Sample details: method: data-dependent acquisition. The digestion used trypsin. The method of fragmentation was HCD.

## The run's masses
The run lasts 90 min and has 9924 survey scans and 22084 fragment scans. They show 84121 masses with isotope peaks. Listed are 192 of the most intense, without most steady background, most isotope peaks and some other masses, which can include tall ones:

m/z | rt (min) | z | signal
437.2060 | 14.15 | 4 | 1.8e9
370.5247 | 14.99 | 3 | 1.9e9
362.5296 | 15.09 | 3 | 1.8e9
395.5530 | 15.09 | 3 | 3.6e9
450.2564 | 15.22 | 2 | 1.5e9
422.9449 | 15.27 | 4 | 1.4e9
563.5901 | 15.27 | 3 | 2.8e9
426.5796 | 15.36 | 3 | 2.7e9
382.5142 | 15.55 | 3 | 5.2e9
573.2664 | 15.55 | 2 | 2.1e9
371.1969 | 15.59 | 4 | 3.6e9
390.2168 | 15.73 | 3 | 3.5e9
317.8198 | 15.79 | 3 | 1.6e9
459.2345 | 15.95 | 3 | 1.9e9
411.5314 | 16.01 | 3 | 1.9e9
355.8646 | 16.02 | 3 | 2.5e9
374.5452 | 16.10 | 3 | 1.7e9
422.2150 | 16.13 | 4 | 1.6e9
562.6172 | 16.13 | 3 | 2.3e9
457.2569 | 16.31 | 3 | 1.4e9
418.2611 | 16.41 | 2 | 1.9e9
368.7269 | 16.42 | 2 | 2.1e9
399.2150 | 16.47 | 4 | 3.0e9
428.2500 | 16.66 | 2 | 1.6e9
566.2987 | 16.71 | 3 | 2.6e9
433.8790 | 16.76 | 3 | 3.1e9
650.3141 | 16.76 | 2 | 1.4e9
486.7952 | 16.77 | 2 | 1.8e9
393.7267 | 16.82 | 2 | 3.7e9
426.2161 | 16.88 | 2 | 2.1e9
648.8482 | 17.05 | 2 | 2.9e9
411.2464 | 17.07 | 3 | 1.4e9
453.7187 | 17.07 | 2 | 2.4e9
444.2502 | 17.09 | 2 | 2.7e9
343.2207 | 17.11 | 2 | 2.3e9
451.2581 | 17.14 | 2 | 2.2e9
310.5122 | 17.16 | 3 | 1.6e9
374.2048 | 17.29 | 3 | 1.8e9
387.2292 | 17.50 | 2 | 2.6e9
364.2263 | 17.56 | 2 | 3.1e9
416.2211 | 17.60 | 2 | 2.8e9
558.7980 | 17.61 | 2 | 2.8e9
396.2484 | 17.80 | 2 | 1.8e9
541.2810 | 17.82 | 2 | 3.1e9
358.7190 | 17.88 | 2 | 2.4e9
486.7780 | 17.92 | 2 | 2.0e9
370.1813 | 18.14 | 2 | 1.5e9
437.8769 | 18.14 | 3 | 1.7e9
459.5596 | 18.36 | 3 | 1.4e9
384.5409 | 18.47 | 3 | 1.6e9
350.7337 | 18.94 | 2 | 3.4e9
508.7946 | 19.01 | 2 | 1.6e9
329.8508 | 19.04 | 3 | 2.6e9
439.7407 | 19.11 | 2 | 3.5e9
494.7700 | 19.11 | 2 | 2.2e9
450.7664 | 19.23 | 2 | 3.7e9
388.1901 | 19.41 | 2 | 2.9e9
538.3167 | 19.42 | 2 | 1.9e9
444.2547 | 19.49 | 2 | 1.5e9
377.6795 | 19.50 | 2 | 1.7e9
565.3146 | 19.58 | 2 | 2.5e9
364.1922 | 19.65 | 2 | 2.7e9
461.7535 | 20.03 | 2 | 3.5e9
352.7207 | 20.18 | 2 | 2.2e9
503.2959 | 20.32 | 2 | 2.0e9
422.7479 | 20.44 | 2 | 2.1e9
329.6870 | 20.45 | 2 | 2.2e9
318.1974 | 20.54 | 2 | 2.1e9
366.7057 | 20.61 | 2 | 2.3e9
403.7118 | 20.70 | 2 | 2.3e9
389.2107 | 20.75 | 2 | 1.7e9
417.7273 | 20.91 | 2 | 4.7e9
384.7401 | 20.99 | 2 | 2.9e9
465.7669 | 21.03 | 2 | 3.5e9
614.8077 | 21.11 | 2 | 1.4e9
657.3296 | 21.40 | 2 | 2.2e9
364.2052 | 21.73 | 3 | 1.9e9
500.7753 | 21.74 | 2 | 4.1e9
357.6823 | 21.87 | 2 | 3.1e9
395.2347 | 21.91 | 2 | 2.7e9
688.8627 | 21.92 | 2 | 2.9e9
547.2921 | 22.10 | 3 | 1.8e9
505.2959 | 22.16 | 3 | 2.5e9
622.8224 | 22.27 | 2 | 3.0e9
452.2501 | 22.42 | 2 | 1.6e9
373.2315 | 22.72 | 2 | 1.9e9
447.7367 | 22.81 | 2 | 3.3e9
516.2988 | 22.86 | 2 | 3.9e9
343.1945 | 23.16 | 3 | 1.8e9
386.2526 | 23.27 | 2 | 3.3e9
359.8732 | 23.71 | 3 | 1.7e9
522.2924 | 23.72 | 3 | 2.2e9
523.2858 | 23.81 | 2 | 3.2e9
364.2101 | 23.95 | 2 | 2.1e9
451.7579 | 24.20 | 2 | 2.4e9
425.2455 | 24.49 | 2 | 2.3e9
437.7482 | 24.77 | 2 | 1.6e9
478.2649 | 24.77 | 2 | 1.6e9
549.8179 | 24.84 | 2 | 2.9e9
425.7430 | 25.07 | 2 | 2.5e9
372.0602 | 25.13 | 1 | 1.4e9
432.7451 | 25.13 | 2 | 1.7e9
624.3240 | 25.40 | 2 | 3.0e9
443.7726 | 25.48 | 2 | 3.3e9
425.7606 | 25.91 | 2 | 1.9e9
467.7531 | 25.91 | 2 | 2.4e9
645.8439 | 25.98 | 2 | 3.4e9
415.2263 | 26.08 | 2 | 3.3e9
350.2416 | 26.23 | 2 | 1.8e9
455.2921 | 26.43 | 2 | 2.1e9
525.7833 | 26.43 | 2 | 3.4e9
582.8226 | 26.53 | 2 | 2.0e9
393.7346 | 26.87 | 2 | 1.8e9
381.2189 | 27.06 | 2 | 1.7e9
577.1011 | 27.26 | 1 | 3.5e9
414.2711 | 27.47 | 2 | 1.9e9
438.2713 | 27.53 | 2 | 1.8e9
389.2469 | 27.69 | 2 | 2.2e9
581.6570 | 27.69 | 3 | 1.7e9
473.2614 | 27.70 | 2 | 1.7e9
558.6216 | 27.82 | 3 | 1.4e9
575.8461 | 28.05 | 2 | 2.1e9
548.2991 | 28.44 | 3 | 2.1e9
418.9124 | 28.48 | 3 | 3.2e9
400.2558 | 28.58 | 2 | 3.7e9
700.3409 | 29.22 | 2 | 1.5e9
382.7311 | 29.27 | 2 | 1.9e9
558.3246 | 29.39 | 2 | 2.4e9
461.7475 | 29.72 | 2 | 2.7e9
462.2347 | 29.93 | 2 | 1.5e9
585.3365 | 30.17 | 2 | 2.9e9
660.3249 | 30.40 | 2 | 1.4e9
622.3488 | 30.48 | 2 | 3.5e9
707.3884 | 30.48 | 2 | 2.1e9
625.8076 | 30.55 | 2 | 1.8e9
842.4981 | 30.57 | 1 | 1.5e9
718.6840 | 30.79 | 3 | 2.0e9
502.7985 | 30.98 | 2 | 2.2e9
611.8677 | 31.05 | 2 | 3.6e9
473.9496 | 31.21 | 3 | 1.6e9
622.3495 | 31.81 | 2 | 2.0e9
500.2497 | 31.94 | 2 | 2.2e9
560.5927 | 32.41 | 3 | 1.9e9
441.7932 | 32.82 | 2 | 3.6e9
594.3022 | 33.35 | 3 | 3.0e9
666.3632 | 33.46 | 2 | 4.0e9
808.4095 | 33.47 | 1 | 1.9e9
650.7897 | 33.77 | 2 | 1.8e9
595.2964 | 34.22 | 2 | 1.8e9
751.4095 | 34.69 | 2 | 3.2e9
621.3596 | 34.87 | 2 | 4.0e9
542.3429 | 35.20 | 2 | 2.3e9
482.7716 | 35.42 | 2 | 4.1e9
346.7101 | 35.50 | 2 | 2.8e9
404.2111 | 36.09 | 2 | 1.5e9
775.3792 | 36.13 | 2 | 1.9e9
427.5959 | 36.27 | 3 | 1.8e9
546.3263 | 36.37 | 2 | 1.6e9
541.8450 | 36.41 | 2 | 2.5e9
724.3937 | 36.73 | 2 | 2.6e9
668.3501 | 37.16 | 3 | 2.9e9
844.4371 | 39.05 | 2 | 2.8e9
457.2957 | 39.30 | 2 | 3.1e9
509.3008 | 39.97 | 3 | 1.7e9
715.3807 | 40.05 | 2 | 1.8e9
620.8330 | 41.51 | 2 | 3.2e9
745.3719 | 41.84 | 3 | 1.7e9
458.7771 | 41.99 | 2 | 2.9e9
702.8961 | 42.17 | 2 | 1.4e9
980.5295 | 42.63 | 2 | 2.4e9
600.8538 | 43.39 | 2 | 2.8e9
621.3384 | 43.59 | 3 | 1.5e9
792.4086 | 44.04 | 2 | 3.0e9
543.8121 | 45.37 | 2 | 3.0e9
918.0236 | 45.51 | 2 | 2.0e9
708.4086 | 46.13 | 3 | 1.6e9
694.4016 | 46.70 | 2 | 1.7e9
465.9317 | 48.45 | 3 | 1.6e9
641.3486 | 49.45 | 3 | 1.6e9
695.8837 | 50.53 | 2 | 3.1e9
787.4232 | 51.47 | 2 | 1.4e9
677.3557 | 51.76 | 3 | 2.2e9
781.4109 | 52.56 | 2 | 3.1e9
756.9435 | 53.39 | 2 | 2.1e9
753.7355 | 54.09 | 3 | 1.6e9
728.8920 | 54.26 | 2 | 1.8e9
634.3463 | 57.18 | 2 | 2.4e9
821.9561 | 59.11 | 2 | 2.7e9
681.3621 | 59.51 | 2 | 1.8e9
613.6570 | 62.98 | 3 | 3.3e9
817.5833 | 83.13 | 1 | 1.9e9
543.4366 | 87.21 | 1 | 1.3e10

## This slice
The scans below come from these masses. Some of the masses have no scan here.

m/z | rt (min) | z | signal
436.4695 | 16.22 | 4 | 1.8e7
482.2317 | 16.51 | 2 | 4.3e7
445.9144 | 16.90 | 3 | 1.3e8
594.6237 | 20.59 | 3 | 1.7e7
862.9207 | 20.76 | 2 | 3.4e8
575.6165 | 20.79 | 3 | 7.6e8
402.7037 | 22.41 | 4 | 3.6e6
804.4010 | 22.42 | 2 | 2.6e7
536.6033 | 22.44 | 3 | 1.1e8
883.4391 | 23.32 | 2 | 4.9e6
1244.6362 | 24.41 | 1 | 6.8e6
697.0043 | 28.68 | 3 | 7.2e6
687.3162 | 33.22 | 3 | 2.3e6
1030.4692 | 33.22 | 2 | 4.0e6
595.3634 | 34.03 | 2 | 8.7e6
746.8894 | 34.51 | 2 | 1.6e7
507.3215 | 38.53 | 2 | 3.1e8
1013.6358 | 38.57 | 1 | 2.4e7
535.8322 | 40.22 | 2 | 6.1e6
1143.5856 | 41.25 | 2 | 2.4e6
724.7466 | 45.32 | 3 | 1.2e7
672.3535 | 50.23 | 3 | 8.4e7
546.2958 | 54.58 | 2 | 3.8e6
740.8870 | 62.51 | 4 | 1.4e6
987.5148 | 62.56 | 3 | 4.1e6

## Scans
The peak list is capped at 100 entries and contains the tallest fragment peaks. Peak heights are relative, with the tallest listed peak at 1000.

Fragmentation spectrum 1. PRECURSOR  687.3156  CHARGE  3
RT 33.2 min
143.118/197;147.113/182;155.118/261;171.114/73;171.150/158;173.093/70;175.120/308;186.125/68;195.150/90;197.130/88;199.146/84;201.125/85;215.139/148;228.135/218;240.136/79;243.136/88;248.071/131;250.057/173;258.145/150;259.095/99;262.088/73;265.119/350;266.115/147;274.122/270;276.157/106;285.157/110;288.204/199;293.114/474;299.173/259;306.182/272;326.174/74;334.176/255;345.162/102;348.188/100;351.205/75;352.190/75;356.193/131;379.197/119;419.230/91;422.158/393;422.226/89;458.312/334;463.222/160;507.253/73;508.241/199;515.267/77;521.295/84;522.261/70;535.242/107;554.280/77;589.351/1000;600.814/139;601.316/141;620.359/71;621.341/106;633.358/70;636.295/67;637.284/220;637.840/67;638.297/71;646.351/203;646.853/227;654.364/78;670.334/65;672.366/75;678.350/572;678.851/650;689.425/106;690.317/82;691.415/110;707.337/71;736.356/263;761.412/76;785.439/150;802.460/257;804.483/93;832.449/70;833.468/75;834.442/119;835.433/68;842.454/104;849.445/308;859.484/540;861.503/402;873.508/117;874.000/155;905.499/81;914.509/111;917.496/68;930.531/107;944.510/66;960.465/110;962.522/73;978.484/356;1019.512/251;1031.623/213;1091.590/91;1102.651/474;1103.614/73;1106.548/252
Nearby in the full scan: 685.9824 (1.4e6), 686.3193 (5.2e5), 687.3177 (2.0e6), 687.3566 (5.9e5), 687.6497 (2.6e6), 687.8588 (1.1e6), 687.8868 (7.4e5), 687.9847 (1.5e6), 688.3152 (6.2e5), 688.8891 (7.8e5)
Annotated peaks: y(1) +R (175.120) | y(2) +I (288.204) | y(3) +K[+42.0106] (458.312) | y(4) +M (589.351) | y(6) +NV (802.460) | y(7) +G (859.484) | y(8) +C[+57.0215] (1019.512) | y(9) +S (1106.548) | b(2) +YE (293.114) | b(3) +E (422.158) | b(4) +I (535.242) | b(5) +T (636.295) | y(6)-NH3 (785.439) | y(7)-NH3 (842.454) | a(2) (265.119) | internal NVM (345.162) | internal NVMK[+42.0106] (515.267) | immonium K(ac) (143.118)
Suggested sequence: YEEITASC[+57.0215]SC[+57.0215]GNVMK[+42.0106]IR
Certainty: 90%

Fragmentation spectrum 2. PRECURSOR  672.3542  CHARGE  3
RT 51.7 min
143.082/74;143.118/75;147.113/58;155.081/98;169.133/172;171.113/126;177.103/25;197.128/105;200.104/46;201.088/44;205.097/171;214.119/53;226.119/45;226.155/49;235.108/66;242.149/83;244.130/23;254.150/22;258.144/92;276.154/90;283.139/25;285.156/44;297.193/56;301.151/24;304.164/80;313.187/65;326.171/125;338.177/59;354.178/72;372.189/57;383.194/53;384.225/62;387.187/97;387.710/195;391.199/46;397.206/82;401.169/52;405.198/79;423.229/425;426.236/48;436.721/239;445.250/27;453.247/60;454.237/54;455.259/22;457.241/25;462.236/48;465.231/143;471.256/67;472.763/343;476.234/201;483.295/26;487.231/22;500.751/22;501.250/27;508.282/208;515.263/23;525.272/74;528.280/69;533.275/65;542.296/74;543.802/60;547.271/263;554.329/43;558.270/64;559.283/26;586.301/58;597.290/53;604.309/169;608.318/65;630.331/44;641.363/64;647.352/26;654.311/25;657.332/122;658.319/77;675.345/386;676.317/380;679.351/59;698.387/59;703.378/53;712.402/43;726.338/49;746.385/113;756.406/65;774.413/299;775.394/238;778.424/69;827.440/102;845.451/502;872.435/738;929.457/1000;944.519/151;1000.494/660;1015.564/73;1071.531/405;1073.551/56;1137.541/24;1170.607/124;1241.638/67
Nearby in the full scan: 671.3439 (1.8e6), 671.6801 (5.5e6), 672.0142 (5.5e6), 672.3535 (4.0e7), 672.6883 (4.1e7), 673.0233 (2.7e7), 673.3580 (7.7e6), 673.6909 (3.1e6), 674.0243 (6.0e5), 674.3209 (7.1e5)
Annotated peaks: y(1) +K (147.113) | y(2) +E (276.154) | y(3) +E (405.198) | y(4) +A (476.234) | y(5) +A (547.271) | y(6) +E (676.317) | y(8) +PV (872.435) | y(8)^2+ (436.721) | y(9) +G (929.457) | y(9)^2+ (465.231) | y(10) +A (1000.494) | y(10)^2+ (500.751) | y(11) +A (1071.531) | y(12) +V (1170.607) | y(13) +A (1241.638) | b(2) +FG (205.097) | b(3) +V (304.164) | b(4) +S (391.199) | b(5) +A (462.236) | b(6) +A (533.275) | b(7) +A (604.309) | b(8) +A (675.345) | b(9) +V (774.413) | b(10) +A (845.451) | b(11) +V (944.519) | b(12) +A (1015.564) | y(2)-H2O (258.144) | y(3)-H2O (387.187) | b(6)-H2O (515.263) | b(7)-H2O (586.301) | b(8)-H2O (657.332) | b(9)-H2O (756.406) | b(10)-H2O (827.440) | a(2) (177.103) | a(8) (647.352) | internal AA (143.082) | internal AV-CO (143.118) | internal GP (155.081) | internal PV-CO (169.133) | internal AV (171.113) | internal PV (197.128) | internal AAG (200.104) | internal EA (201.088) | internal AAA (214.119) | internal AGP (226.119) | internal AAV (242.149) | internal GVS (244.130) | internal GPV (254.150) | internal AAAA (285.156) | internal SAAA (301.151) | internal AAAV (313.187) | internal PVE (326.171) | internal GPVE (383.194) | internal PVEA (397.206) | internal EAAE (401.169) | internal PVEAAE (597.290) | y(10)^2+ isotope (501.250)
Suggested sequence: FGVSAAAAVAVAAGPVEAAEEK
Certainty: 99%

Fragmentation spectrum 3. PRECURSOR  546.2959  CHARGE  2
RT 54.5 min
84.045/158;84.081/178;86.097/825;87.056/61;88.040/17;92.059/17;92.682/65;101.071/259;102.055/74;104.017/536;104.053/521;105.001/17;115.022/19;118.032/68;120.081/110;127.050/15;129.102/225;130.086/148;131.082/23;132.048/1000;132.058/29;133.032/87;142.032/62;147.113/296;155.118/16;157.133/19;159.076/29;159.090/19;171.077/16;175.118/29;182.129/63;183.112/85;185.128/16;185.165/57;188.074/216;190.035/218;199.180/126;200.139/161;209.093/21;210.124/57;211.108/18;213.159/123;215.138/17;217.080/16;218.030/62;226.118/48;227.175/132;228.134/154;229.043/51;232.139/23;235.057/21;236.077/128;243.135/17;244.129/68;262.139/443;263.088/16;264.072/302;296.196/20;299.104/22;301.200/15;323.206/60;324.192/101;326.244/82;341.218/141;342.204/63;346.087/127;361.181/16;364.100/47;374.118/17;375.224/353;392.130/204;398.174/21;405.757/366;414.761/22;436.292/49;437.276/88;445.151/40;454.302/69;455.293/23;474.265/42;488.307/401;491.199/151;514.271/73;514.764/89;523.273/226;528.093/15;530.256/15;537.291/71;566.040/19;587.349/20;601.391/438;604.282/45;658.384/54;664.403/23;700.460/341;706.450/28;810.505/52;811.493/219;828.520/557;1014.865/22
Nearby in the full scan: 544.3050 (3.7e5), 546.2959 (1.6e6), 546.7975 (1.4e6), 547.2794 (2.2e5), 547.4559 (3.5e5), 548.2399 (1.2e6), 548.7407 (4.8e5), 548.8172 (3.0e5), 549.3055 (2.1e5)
Annotated peaks: no assignments
Suggested sequence: no peptide assigned

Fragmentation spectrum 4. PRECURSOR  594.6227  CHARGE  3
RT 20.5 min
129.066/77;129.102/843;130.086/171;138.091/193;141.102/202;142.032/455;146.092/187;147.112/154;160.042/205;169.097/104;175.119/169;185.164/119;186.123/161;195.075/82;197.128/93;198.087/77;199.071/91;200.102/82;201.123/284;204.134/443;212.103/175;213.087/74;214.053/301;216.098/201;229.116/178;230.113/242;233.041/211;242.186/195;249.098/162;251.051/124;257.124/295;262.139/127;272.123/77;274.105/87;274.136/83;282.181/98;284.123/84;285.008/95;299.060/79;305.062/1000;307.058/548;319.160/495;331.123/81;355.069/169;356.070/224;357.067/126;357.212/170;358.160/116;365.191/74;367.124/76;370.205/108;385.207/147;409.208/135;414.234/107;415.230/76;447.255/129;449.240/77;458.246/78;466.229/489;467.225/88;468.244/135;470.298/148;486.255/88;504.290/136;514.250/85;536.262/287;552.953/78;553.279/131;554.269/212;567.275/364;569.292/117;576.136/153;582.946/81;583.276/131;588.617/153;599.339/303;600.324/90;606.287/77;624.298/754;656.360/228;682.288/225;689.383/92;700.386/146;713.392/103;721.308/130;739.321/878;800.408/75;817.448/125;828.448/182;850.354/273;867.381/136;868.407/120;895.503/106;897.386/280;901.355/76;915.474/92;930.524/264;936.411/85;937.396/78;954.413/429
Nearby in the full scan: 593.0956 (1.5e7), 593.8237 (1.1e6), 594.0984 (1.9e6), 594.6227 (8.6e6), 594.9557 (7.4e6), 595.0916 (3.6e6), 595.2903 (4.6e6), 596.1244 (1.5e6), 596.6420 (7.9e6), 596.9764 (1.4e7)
Annotated peaks: y(1) +K (147.112) | y(2) +D[+57.0215] (319.160) | y(3) +F (466.229) | y(4) +T (567.275) | y(5) +G (624.298) | y(6) +D (739.321) | y(7) +Q (867.381) | y(8) +S (954.413) | b(2) +LK (242.186) | b(3) +D (357.212) | b(4) +L (470.298) | b(5) +E (599.339) | b(6) +T (700.386) | b(7) +Q (828.448) | b(8) +S (915.474) | b(8)^2+ (458.246) | y(1)-H2O (129.102) | y(1)-NH3 (130.086) | y(5)-H2O (606.287) | y(6)-H2O (721.308) | y(7)-NH3 (850.354) | y(8)-H2O (936.411) | y(8)-NH3 (937.396) | b(8)-H2O^2+ (449.240) | precursor-H2O^3+ (588.617) | internal DGT (274.105) | internal SQD (331.123) | internal DLE (358.160) | internal KDLE (486.255)
Suggested sequence: LKDLETQSQDGTFD[+57.0215]K
Certainty: 70%

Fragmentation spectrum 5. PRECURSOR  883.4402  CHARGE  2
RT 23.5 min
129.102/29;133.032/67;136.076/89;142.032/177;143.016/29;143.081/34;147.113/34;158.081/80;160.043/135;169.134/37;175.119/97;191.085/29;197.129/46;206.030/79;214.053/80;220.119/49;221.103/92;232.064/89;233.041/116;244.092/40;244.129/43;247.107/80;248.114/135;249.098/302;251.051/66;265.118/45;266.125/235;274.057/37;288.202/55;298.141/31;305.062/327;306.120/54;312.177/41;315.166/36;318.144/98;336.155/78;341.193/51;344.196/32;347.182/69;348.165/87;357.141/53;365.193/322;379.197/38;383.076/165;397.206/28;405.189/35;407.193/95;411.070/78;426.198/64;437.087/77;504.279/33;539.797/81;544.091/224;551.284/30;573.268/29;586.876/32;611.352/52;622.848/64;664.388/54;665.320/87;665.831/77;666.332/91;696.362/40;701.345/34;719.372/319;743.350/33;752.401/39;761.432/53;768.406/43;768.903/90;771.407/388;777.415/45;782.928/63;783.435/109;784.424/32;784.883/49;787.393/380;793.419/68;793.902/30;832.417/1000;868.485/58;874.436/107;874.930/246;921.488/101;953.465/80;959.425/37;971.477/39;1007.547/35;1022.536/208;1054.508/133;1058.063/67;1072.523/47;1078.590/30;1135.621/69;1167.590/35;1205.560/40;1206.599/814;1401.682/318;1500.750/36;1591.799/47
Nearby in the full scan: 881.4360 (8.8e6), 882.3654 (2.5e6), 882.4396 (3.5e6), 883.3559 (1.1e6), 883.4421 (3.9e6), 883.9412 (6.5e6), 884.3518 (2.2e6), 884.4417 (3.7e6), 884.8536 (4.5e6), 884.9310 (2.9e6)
Annotated peaks: y(1) +K (147.113) | y(2) +H[+57.0215] (341.193) | y(8) (959.425) | y(10) +FV (1205.560) | y(12) +PV (1401.682) | y(12)^2+ (701.345) | y(13) +V (1500.750) | b(2) +QH (266.125) | b(3) +V (365.193) | y(1)-H2O (129.102) | b(2)-H2O (248.114) | b(2)-NH3 (249.098) | b(3)-H2O (347.182) | b(3)-NH3 (348.165) | precursor-H2O^2+ (874.436) | precursor-NH3^2+ (874.930)
Suggested sequence: QHVPVFVSDEMVGH[+57.0215]K
Certainty: 10%
Lower-ranked matches: QHVPVFVSDEM[+57.0215]VGHK [10%]; QHVPVFVSD[+57.0215]EMVGHK [5%]; QHVPVFVSDE[+57.0215]MVGHK [5%]
Same sequence; the site is what is uncertain.

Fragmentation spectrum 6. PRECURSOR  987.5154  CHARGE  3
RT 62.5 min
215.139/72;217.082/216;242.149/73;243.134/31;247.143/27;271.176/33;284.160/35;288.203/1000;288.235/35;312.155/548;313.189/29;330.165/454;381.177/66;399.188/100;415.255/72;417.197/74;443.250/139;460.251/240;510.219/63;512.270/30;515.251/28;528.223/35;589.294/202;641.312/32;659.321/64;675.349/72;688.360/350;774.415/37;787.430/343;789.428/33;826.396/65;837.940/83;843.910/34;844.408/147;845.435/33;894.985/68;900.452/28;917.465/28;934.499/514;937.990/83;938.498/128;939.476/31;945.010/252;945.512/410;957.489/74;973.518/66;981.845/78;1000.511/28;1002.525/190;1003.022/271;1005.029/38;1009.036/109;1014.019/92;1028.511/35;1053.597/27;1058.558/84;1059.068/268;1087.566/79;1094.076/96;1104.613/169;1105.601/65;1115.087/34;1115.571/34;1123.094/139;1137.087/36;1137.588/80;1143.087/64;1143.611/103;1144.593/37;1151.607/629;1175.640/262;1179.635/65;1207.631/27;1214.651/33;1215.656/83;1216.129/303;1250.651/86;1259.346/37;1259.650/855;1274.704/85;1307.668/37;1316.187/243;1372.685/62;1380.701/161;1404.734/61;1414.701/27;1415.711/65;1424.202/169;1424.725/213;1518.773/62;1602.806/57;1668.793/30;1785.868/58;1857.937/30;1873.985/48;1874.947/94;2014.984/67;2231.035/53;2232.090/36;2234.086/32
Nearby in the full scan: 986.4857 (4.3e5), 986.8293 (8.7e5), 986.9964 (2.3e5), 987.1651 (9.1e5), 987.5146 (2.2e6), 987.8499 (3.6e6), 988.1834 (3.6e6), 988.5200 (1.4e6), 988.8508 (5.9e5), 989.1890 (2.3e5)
Annotated peaks: y(2) +LR (288.203) | y(4) +GD (460.251) | y(5) +E (589.294) | y(6) +V (688.360) | y(7) +V (787.430) | y(8) +F (934.499) | y(9) +K[+42.0106] (1104.613) | y(10) +A (1175.640) | y(11) +V (1274.704) | y(13) +DE (1518.773) | y(14)^2+ +R (837.940) | y(16)^2+ +TL (945.010) | y(17)^2+ +D (1002.525) | y(18)^2+ +I (1059.068) | y(19)^2+ +Q (1123.094) | y(20)^2+ +G (1151.607) | y(21)^2+ +E (1216.129) | y(22)^2+ +S (1259.650) | y(23)^2+ +L (1316.187) | y(24)^2+ +E (1380.701) | y(25)^2+ +S (1424.202) | b(3) +ISE (330.165) | b(4) +L (443.250) | b(6) +SE (659.321) | b(8) +GQ (844.408) | b(9) +I (957.489) | b(15)^2+ (843.910) | b(16) +V (1785.868) | b(18)^2+ +AK[+42.0106] (1014.019) | b(19)^2+ +F (1087.566) | b(20)^2+ +V (1137.087) | y(2)-NH3 (271.176) | y(8)-NH3 (917.465) | y(20)-NH3^2+ (1143.087) | y(22)-H2O^2+ (1250.651) | y(23)-NH3^2+ (1307.668) | y(25)-NH3^2+ (1415.711) | b(3)-H2O (312.155) | b(5)-H2O (512.270) | b(6)-H2O (641.312) | b(8)-H2O (826.396) | b(9)-H2O (939.476) | b(13)-H2O (1424.725) | b(15)-H2O (1668.793) | a(4) (415.255) | precursor-NH3^3+ (981.845) | internal TL (215.139) | internal SE (217.082) | internal QI (242.149) | internal EL (243.134) | internal FV (247.143) | internal SELS (417.197) | y(16)^2+ isotope (945.512) | y(17)^2+ isotope (1003.022) | b(20)^2+ isotope (1137.588)
Suggested sequence: ISELSEGQIDTLRDEVAK[+42.0106]FVVEGDLR
Certainty: 90%

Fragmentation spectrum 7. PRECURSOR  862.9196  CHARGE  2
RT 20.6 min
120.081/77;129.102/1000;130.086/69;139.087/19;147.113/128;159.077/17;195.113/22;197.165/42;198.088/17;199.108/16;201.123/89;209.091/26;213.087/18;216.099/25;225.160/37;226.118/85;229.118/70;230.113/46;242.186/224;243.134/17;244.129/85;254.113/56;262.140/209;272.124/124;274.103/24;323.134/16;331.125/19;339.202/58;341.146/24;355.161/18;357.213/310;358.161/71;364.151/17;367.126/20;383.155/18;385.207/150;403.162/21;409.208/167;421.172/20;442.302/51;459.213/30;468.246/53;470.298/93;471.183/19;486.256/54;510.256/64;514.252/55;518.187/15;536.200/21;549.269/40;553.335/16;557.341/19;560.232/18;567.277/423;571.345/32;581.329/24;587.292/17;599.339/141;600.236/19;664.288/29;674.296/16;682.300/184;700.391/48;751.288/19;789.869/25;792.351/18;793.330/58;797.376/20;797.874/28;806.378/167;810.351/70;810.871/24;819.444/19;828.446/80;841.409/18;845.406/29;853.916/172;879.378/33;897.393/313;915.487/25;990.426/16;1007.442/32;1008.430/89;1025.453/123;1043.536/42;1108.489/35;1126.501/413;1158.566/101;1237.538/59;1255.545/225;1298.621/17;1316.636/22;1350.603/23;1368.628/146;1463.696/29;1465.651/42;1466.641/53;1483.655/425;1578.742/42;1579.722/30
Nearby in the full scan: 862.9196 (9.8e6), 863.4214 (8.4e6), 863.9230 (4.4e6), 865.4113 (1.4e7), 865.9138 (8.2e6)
Annotated peaks: y(1) +K (147.113) | y(2) +D (262.140) | y(3) +F (409.208) | y(4) +T (510.256) | y(5) +G (567.277) | y(6) +D (682.300) | y(8) +SQ (897.393) | y(9) +Q (1025.453) | y(10) +T (1126.501) | y(11) +E (1255.545) | y(12) +L (1368.628) | y(13) +D (1483.655) | y(14)^2+ +K (806.378) | b(2) +LK (242.186) | b(3) +D (357.213) | b(4) +L (470.298) | b(5) +E (599.339) | b(6) +T (700.391) | b(7) +Q (828.446) | b(8) +S (915.487) | b(9) +Q (1043.536) | b(10) +D (1158.566) | b(12) +GT (1316.636) | b(13) +F (1463.696) | b(14) +D (1578.742) | b(14)^2+ (789.869) | y(1)-H2O (129.102) | y(1)-NH3 (130.086) | y(2)-H2O (244.129) | y(5)-H2O (549.269) | y(6)-H2O (664.288) | y(7)-H2O (792.351) | y(7)-NH3 (793.330) | y(8)-H2O (879.378) | y(9)-H2O (1007.442) | y(9)-NH3 (1008.430) | y(10)-H2O (1108.489) | y(11)-H2O (1237.538) | y(13)-H2O (1465.651) | y(13)-NH3 (1466.641) | y(14)-H2O^2+ (797.376) | b(2)-NH3 (225.160) | b(3)-H2O (339.202) | b(5)-H2O (581.329) | b(12)-H2O (1298.621) | a(4) (442.302) | a(5) (571.345) | precursor-H2O^2+ (853.916) | internal GT (159.077) | internal QS-H2O (198.088) | internal DL-CO (201.123) | internal QS (216.099) | internal DL (229.118) | internal TQ (230.113) | internal LE (243.134) | internal DGT (274.103) | internal SQD (331.125) | internal DLE (358.161) | internal TFD (364.151) | internal DGTF (421.172) | internal KDLE (486.256) | immonium F (120.081) | y(14)-H2O^2+ isotope (797.874)
Suggested sequence: LKDLETQSQDGTFDK
Certainty: 99%

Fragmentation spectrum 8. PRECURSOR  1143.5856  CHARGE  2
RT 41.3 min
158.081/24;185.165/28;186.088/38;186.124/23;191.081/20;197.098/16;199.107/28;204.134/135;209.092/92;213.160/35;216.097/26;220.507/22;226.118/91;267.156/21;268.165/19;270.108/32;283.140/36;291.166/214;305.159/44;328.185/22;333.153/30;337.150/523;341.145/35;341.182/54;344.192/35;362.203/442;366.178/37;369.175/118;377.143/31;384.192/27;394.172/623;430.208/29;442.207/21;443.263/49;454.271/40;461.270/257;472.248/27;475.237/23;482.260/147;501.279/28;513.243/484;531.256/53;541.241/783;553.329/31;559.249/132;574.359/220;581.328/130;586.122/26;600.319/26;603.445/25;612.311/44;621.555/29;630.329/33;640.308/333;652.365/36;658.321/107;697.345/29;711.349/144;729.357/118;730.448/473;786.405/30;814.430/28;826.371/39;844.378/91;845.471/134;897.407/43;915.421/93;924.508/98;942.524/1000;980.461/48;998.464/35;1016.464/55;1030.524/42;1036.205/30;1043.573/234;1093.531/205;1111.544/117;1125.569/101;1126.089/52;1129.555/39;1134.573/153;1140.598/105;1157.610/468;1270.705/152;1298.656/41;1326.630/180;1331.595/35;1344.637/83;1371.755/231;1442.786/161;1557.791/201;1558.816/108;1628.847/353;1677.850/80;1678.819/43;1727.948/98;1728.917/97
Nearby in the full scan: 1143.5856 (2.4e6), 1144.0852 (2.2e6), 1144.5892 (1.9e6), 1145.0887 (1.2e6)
Annotated peaks: y(2) +GK (204.134) | y(3) +S (291.166) | y(4) +A (362.203) | y(5) +V (461.270) | y(6) +L (574.359) | y(8) +GV (730.448) | y(9) +N[+0.9840] (845.471) | y(10) +P (942.524) | y(11) +T (1043.573) | y(12) +N (1157.610) | y(13) +I (1270.705) | y(14) +T (1371.755) | y(15) +A (1442.786) | y(16) +D (1557.791) | y(17) +A (1628.847) | y(18) +V (1727.948) | y(21)^2+ +QGF (1030.524) | b(5) (559.249) | b(6) +V (658.321) | b(7) +A (729.357) | b(8) +D (844.378) | b(9) +A (915.421) | b(10) +T (1016.464) | b(11) +I (1129.555) | b(13) +NT (1344.637) | y(2)-H2O (186.124) | y(4)-H2O (344.192) | y(5)-H2O (443.263) | y(10)-H2O (924.508) | y(12)-NH3 (1140.598) | b(2)-H2O (209.092) | b(3)-H2O (337.150) | b(4)-H2O (394.172) | b(5)-H2O (541.241) | b(6)-H2O (640.308) | b(7)-H2O (711.349) | b(8)-H2O (826.371) | b(9)-H2O (897.407) | b(10)-H2O (998.464) | b(11)-H2O (1111.544) | b(13)-H2O (1326.630) | a(2) (199.107) | a(5) (531.256) | a(6) (630.329) | precursor-H2O^2+ (1134.573) | internal VL-CO (185.165) | internal QG (186.088) | internal VL (213.160) | internal NT (216.097) | internal PQ (226.118) | internal PN[+0.9840]G (270.108) | internal PQG (283.140) | internal QGF (333.153) | internal PN[+0.9840]GV (369.175) | internal PQGF (430.208) | internal PN[+0.9840]GVL (482.260) | internal PN[+0.9840]GVLV (581.328)
Suggested sequence: EPQGFVADATINTPN[+0.9840]GVLVASGK
Certainty: 99%

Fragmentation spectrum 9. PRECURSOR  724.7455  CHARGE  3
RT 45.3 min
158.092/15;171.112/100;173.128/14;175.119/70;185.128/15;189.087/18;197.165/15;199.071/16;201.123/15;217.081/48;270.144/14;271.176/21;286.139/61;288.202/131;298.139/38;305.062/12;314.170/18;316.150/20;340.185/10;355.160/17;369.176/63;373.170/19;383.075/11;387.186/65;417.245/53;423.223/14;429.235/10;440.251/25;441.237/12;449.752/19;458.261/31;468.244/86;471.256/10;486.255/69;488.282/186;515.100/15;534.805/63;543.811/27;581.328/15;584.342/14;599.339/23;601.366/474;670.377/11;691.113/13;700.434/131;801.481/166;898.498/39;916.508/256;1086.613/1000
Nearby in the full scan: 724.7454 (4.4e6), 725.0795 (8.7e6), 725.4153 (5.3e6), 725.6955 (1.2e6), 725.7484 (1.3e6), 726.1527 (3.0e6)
Annotated peaks: no assignments
Suggested sequence: not identified

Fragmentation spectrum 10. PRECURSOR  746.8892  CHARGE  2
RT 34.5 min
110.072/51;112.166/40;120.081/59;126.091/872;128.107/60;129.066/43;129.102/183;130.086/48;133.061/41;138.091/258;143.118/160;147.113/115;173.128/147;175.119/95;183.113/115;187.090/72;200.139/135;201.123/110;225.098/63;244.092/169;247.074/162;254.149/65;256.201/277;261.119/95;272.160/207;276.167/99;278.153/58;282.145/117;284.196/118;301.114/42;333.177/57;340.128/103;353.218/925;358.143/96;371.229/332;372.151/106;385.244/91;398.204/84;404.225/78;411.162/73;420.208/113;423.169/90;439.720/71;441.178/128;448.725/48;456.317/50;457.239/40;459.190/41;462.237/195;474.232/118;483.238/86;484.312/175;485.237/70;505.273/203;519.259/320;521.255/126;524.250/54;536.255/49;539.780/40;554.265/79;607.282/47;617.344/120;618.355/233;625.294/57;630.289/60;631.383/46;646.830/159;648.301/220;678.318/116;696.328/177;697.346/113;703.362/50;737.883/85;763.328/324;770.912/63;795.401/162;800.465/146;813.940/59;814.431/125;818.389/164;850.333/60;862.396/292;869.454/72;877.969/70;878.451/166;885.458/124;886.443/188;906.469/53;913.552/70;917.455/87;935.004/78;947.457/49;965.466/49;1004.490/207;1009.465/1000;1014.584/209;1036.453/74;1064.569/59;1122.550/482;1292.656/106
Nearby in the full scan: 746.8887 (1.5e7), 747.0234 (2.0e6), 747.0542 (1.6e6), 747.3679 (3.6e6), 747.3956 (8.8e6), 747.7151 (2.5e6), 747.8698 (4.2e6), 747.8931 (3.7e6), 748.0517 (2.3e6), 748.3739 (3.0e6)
Annotated peaks: y(1) +K (147.113) | y(2) +M (278.153) | y(4) +PS (462.237) | y(5) +G (519.259) | y(6) +E (648.301) | y(7) +D (763.328) | y(8) +V (862.396) | y(9) +F (1009.465) | y(10) +I (1122.550) | y(11) +K[+42.0106] (1292.656) | y(11)^2+ (646.830) | b(2) +VT (201.123) | b(3) +K[+42.0106] (371.229) | b(4) +I (484.312) | b(5) +F (631.383) | y(1)-H2O (129.102) | y(1)-NH3 (130.086) | y(6)-H2O (630.289) | b(2)-H2O (183.113) | b(3)-H2O (353.218) | a(2) (173.128) | a(4) (456.317) | precursor-H2O^2+ (737.883) | internal TK[+42.0106]I (385.244) | immonium F (120.081) | immonium K(ac)-NH3 (126.091) | immonium K(ac) (143.118)
Suggested sequence: VTK[+42.0106]IFVDEGPSMK
Certainty: 90%

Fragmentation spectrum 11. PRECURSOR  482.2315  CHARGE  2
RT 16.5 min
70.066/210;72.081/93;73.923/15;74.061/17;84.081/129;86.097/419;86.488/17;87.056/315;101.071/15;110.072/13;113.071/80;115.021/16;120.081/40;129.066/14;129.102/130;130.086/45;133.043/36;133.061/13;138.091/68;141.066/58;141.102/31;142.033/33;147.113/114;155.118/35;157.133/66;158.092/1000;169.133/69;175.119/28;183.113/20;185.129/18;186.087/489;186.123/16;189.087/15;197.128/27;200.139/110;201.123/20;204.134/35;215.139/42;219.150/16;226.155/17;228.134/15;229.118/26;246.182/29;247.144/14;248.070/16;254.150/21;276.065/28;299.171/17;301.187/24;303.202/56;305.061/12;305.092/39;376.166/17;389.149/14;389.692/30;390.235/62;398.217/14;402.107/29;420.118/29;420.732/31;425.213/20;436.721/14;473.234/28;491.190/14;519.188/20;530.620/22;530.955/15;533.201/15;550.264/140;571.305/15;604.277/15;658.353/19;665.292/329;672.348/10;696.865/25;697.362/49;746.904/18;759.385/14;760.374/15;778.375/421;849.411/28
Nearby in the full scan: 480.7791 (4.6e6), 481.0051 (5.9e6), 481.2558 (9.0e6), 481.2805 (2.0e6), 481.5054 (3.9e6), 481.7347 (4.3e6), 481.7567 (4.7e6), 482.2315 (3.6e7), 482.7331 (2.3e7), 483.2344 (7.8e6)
Annotated peaks: y(1) +K (147.113) | y(2) +V (246.182) | y(3) +G (303.202) | y(4) +S (390.235) | y(5) +C[+57.0215] (550.264) | y(6) +D (665.292) | y(7) +L (778.375) | y(7)^2+ (389.692) | y(8) +A (849.411) | y(8)^2+ (425.213) | b(2) +[+57.0215]-GA (186.087) | b(3) +L (299.171) | y(1)-H2O (129.102) | y(1)-NH3 (130.086) | a(1) (87.056) | a(2) (158.092) | internal AL-CO (157.133) | internal AL (185.129) | internal LD-CO (201.123) | internal LD (229.118) | internal C[+57.0215]S (248.070) | internal DC[+57.0215] (276.065) | internal C[+57.0215]SG (305.092) | internal LDC[+57.0215] (389.149) | internal DC[+57.0215]SG (420.118) | immonium V (72.081) | immonium K-NH3 (84.081) | immonium L/I (86.097) | immonium C(cam) (133.043)
Suggested sequence: [+57.0215]-GALDC[+57.0215]SGVK
Certainty: 80%

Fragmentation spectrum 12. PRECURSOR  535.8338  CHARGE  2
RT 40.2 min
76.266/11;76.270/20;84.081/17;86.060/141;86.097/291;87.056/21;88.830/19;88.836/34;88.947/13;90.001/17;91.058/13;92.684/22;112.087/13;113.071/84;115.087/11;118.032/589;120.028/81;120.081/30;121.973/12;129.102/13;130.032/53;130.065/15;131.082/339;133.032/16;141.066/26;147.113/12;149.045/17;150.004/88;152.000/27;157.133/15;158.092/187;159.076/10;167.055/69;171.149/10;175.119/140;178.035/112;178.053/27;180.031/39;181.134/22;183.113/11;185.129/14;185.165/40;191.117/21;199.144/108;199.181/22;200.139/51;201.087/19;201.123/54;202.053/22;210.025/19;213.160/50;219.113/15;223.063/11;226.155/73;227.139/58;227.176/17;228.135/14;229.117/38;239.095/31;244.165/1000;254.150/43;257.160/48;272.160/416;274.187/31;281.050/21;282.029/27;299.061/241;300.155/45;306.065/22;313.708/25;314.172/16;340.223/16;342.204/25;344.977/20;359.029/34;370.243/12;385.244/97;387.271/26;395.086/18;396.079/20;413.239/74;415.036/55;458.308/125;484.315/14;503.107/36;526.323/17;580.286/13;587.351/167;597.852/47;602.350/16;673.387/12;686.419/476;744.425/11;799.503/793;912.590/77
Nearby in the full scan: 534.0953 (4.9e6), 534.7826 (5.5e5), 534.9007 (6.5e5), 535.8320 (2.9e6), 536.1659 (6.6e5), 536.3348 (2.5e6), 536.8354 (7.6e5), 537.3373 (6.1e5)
Annotated peaks: y(1) +R (175.119) | y(2) +V (274.187) | y(3) +I (387.271) | y(4) +A (458.308) | y(5) +E (587.351) | y(6) +V (686.419) | y(7) +I (799.503) | y(8) +L (912.590) | b(1) +[+57.0215]-T (159.076) | b(2) +L (272.160) | b(3) +I (385.244) | b(4) +V (484.315) | y(1)-NH3 (158.092) | y(2)-NH3 (257.160) | y(3)-NH3 (370.243) | b(2)-H2O (254.150) | a(1) (131.082) | a(2) (244.165) | internal AI-CO (157.133) | internal AI (185.129) | internal IV-CO (185.165) | internal LI-CO (199.181) | internal EA (201.087) | internal VE-CO (201.123) | internal IV (213.160) | internal LI (227.176) | internal VE (229.117) | internal VEA (300.155) | internal EAI (314.172) | internal IVE (342.204) | internal IVEA (413.239) | immonium L/I (86.097) | immonium R-NH3 (112.087)
Suggested sequence: [+57.0215]-TLIVEAIVR
Certainty: 85%

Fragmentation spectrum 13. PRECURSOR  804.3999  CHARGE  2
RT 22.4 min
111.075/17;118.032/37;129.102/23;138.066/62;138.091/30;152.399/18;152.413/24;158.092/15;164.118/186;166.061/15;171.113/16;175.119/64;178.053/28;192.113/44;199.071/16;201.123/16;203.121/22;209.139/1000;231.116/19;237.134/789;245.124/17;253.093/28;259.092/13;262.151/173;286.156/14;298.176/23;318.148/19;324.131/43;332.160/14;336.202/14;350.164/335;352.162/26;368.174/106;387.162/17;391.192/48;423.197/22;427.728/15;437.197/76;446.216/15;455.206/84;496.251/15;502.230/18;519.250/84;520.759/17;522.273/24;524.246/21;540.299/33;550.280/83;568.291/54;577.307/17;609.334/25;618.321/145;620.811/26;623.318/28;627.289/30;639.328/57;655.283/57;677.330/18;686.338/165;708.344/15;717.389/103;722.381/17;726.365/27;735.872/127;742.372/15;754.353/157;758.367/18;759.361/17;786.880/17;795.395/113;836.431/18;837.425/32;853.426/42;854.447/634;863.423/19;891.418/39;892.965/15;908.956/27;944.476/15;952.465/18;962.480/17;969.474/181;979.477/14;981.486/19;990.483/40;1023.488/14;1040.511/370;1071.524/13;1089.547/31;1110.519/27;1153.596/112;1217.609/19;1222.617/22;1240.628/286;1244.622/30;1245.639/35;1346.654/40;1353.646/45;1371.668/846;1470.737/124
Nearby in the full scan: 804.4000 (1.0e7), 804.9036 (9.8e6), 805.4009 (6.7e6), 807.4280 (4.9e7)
Annotated peaks: y(1) +R (175.119) | y(2) +S (262.151) | y(3) +E (391.192) | y(4) +Q (519.250) | y(5) +V (618.321) | y(6) +V (717.389) | y(7) +H (854.447) | y(7)^2+ (427.728) | y(8) +D (969.474) | y(9) +A (1040.511) | y(9)^2+ (520.759) | y(10) +I (1153.596) | y(10)^2+ (577.307) | y(11) +S (1240.628) | y(12) +M (1371.668) | y(12)^2+ (686.338) | y(13) +V (1470.737) | y(13)^2+ (735.872) | b(2) +HV (237.134) | b(3) +M (368.174) | b(4) +S (455.206) | b(5) +I (568.291) | b(6) +A (639.328) | b(7) +D (754.353) | b(8) +H (891.418) | b(9) +V (990.483) | b(10) +V (1089.547) | b(11) +Q (1217.609) | b(12) +E (1346.654) | y(1)-NH3 (158.092) | y(2)-NH3 (245.124) | y(4)-NH3 (502.230) | y(7)-H2O (836.431) | y(7)-NH3 (837.425) | y(9)-NH3 (1023.488) | y(11)-H2O (1222.617) | y(12)-H2O (1353.646) | y(12)-H2O^2+ (677.330) | b(3)-H2O (350.164) | b(4)-H2O (437.197) | b(5)-H2O (550.280) | b(13)-H2O^2+ (708.344) | a(2) (209.139) | a(5) (540.299) | a(7) (726.365) | a(8) (863.423) | precursor-H2O^2+ (795.395) | internal SI (201.123) | internal VM-CO (203.121) | internal VM (231.116) | internal DH (253.093) | internal VMS (318.148) | internal ADH (324.131) | internal HVV (336.202) | internal DHV (352.162) | internal ADHV (423.197)
Suggested sequence: HVMSIADHVVQESR
Certainty: 99%

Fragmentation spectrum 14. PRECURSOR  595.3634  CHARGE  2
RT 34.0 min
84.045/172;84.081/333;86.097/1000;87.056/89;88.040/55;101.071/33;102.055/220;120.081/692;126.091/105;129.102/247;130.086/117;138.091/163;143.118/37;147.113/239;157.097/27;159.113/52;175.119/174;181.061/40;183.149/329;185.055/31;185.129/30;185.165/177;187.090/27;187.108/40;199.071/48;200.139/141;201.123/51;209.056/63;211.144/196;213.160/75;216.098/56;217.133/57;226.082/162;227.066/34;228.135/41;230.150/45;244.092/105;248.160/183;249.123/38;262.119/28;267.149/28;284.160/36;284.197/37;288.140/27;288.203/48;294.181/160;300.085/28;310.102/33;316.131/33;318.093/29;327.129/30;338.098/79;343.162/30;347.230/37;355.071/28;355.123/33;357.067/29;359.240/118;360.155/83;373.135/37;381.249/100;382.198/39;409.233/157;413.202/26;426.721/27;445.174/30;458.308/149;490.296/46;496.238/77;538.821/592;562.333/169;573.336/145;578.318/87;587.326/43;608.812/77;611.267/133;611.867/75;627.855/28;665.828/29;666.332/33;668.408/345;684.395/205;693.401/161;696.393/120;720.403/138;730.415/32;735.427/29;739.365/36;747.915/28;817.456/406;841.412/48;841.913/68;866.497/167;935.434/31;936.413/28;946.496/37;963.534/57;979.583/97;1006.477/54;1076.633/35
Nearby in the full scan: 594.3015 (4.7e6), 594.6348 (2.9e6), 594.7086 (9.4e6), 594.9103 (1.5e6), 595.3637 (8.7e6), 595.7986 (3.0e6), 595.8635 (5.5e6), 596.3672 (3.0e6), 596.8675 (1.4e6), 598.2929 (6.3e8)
Annotated peaks: y(1) +K (147.113) | y(2) +T (248.160) | y(3) +V (347.230) | y(6) +TTF (696.393) | y(7) +K[+42.0106] (866.497) | y(8) +I (979.583) | y(8)^2+ (490.296) | y(9) +P (1076.633) | y(9)^2+ (538.821) | b(2) +LP (211.144) | y(1)-H2O (129.102) | y(1)-NH3 (130.086) | y(2)-H2O (230.150) | y(5)-NH3 (578.318) | a(2) (183.149) | internal PIK[+42.0106] (381.249) | internal PIK[+42.0106]TTF (730.415) | immonium K-NH3 (84.081) | immonium L/I (86.097) | immonium F (120.081) | immonium K(ac)-NH3 (126.091) | immonium K(ac) (143.118)
Suggested sequence: LPIK[+42.0106]TTFVTK
Certainty: 90%

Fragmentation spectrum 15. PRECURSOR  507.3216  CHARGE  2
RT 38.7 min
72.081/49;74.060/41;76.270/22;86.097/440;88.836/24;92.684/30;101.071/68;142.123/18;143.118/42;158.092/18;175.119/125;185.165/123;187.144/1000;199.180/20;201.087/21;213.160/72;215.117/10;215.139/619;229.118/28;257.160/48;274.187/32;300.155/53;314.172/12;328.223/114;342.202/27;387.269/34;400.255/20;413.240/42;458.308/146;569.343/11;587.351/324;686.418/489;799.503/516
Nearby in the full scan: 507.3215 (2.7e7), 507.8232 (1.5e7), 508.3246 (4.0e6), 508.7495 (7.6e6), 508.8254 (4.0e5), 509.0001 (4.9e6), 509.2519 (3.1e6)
Compared with scan 12, the neutral mass is about 57.02 Da lighter. The peaks in common include that scan's y(1), y(2), y(3), y(4), y(5), y(6) and y(7). Shifted by that mass: scan 12's b(2) to 215.139, b(3) to 328.223.
Annotated peaks: y(1) +R (175.119) | y(2) +V (274.187) | y(3) +I (387.269) | y(4) +A (458.308) | y(5) +E (587.351) | y(6) +V (686.418) | y(7) +I (799.503) | y(7)^2+ (400.255) | b(2) +TL (215.139) | b(3) +I (328.223) | y(1)-NH3 (158.092) | y(2)-NH3 (257.160) | y(5)-H2O (569.343) | a(1) (74.060) | a(2) (187.144) | internal IV-CO (185.165) | internal EA (201.087) | internal IV (213.160) | internal VE (229.118) | internal VEA (300.155) | internal EAI (314.172) | internal IVE (342.202) | internal IVEA (413.240) | immonium V (72.081) | immonium L/I (86.097)
Suggested sequence: TLIVEAIVR
Certainty: 99%

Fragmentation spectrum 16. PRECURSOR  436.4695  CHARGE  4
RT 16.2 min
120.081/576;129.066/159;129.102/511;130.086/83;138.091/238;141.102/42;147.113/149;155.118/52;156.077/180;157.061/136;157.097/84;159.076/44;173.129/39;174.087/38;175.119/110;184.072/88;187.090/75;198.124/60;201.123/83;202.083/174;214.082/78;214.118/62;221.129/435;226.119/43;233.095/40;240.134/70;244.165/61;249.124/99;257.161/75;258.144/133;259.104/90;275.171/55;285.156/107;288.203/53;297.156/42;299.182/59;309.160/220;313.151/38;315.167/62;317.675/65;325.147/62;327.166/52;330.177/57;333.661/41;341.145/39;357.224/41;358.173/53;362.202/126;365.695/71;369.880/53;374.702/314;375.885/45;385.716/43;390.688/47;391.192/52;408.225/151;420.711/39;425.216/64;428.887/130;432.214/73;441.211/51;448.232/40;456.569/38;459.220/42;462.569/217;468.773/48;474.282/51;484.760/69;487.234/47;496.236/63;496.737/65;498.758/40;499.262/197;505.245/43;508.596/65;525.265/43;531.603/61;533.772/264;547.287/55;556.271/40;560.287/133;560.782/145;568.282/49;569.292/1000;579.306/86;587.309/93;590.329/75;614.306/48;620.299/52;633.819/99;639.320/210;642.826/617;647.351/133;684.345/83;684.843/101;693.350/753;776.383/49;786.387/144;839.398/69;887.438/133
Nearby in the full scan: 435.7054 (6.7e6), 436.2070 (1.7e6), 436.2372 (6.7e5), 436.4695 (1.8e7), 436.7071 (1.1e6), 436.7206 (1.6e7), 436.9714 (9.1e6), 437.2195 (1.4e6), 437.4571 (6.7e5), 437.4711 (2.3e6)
Annotated peaks: y(1) +K (147.113) | y(2) +Q (275.171) | y(2)^2+ (138.091) | y(3) +S (362.202) | y(4) +H (499.262) | y(7) +PQD (839.398) | y(9)^2+ +AR (533.772) | y(10)^2+ +A (569.292) | y(11)^2+ +F (642.826) | y(11)^3+ (428.887) | y(12)^2+ +T (693.350) | y(12)^3+ (462.569) | b(2) +[+57.0215]-SG (202.083) | b(3) +G (259.104) | b(4) +V (358.173) | b(5) +T (459.220) | y(1)-H2O (129.102) | y(1)-NH3 (130.086) | y(2)-H2O (257.161) | y(2)-NH3 (258.144) | y(9)-NH3^2+ (525.265) | y(10)-H2O^2+ (560.287) | y(10)-NH3^2+ (560.782) | y(11)-H2O^2+ (633.819) | y(12)-H2O^2+ (684.345) | y(12)-NH3^2+ (684.843) | b(2)-H2O (184.072) | b(5)-H2O (441.211) | b(9)-NH3 (887.438) | a(2) (174.087) | a(4) (330.177) | precursor-NH3^4+ (432.214) | internal GV (157.097) | internal VT-CO (173.129) | internal PQ-CO (198.124) | internal VT (201.123) | internal GGV (214.118) | internal TF-CO (221.129) | internal PQ (226.119) | internal TF (249.124) | internal AAR (299.182) | internal GGVT (315.167) | internal PQD (341.145) | immonium F (120.081)
Suggested sequence: [+57.0215]-SGGVTFAARPQDHSQK
Certainty: 60%

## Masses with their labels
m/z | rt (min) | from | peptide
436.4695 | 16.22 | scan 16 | [+57.0215]-SGGVTFAARPQDHSQK (uncertain)
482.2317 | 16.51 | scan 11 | [+57.0215]-GALDC[+57.0215]SGVK (uncertain)
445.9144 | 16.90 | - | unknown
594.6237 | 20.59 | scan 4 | LKDLETQSQDGTFD[+57.0215]K (uncertain)
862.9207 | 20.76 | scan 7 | LKDLETQSQDGTFDK
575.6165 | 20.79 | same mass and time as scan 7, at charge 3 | LKDLETQSQDGTFDK
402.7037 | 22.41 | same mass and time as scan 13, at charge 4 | HVMSIADHVVQESR
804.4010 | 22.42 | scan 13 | HVMSIADHVVQESR
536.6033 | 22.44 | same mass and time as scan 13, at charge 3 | HVMSIADHVVQESR
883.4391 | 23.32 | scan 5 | QHVPVFVSDEMVGH[+57.0215]K (only a guess)
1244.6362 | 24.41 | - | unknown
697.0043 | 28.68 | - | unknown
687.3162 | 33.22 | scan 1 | YEEITASC[+57.0215]SC[+57.0215]GNVMK[+42.0106]IR
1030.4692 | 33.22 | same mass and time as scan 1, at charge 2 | YEEITASC[+57.0215]SC[+57.0215]GNVMK[+42.0106]IR
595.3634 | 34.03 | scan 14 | LPIK[+42.0106]TTFVTK
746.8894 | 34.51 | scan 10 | VTK[+42.0106]IFVDEGPSMK
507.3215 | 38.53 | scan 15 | TLIVEAIVR
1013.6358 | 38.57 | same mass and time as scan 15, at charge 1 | TLIVEAIVR
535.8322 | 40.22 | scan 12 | [+57.0215]-TLIVEAIVR
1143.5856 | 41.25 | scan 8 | EPQGFVADATINTPN[+0.9840]GVLVASGK
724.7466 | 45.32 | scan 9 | unknown
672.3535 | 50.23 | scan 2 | FGVSAAAAVAVAAGPVEAAEEK
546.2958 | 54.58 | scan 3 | unknown
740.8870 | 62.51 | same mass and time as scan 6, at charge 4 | ISELSEGQIDTLRDEVAK[+42.0106]FVVEGDLR
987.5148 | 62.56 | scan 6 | ISELSEGQIDTLRDEVAK[+42.0106]FVVEGDLR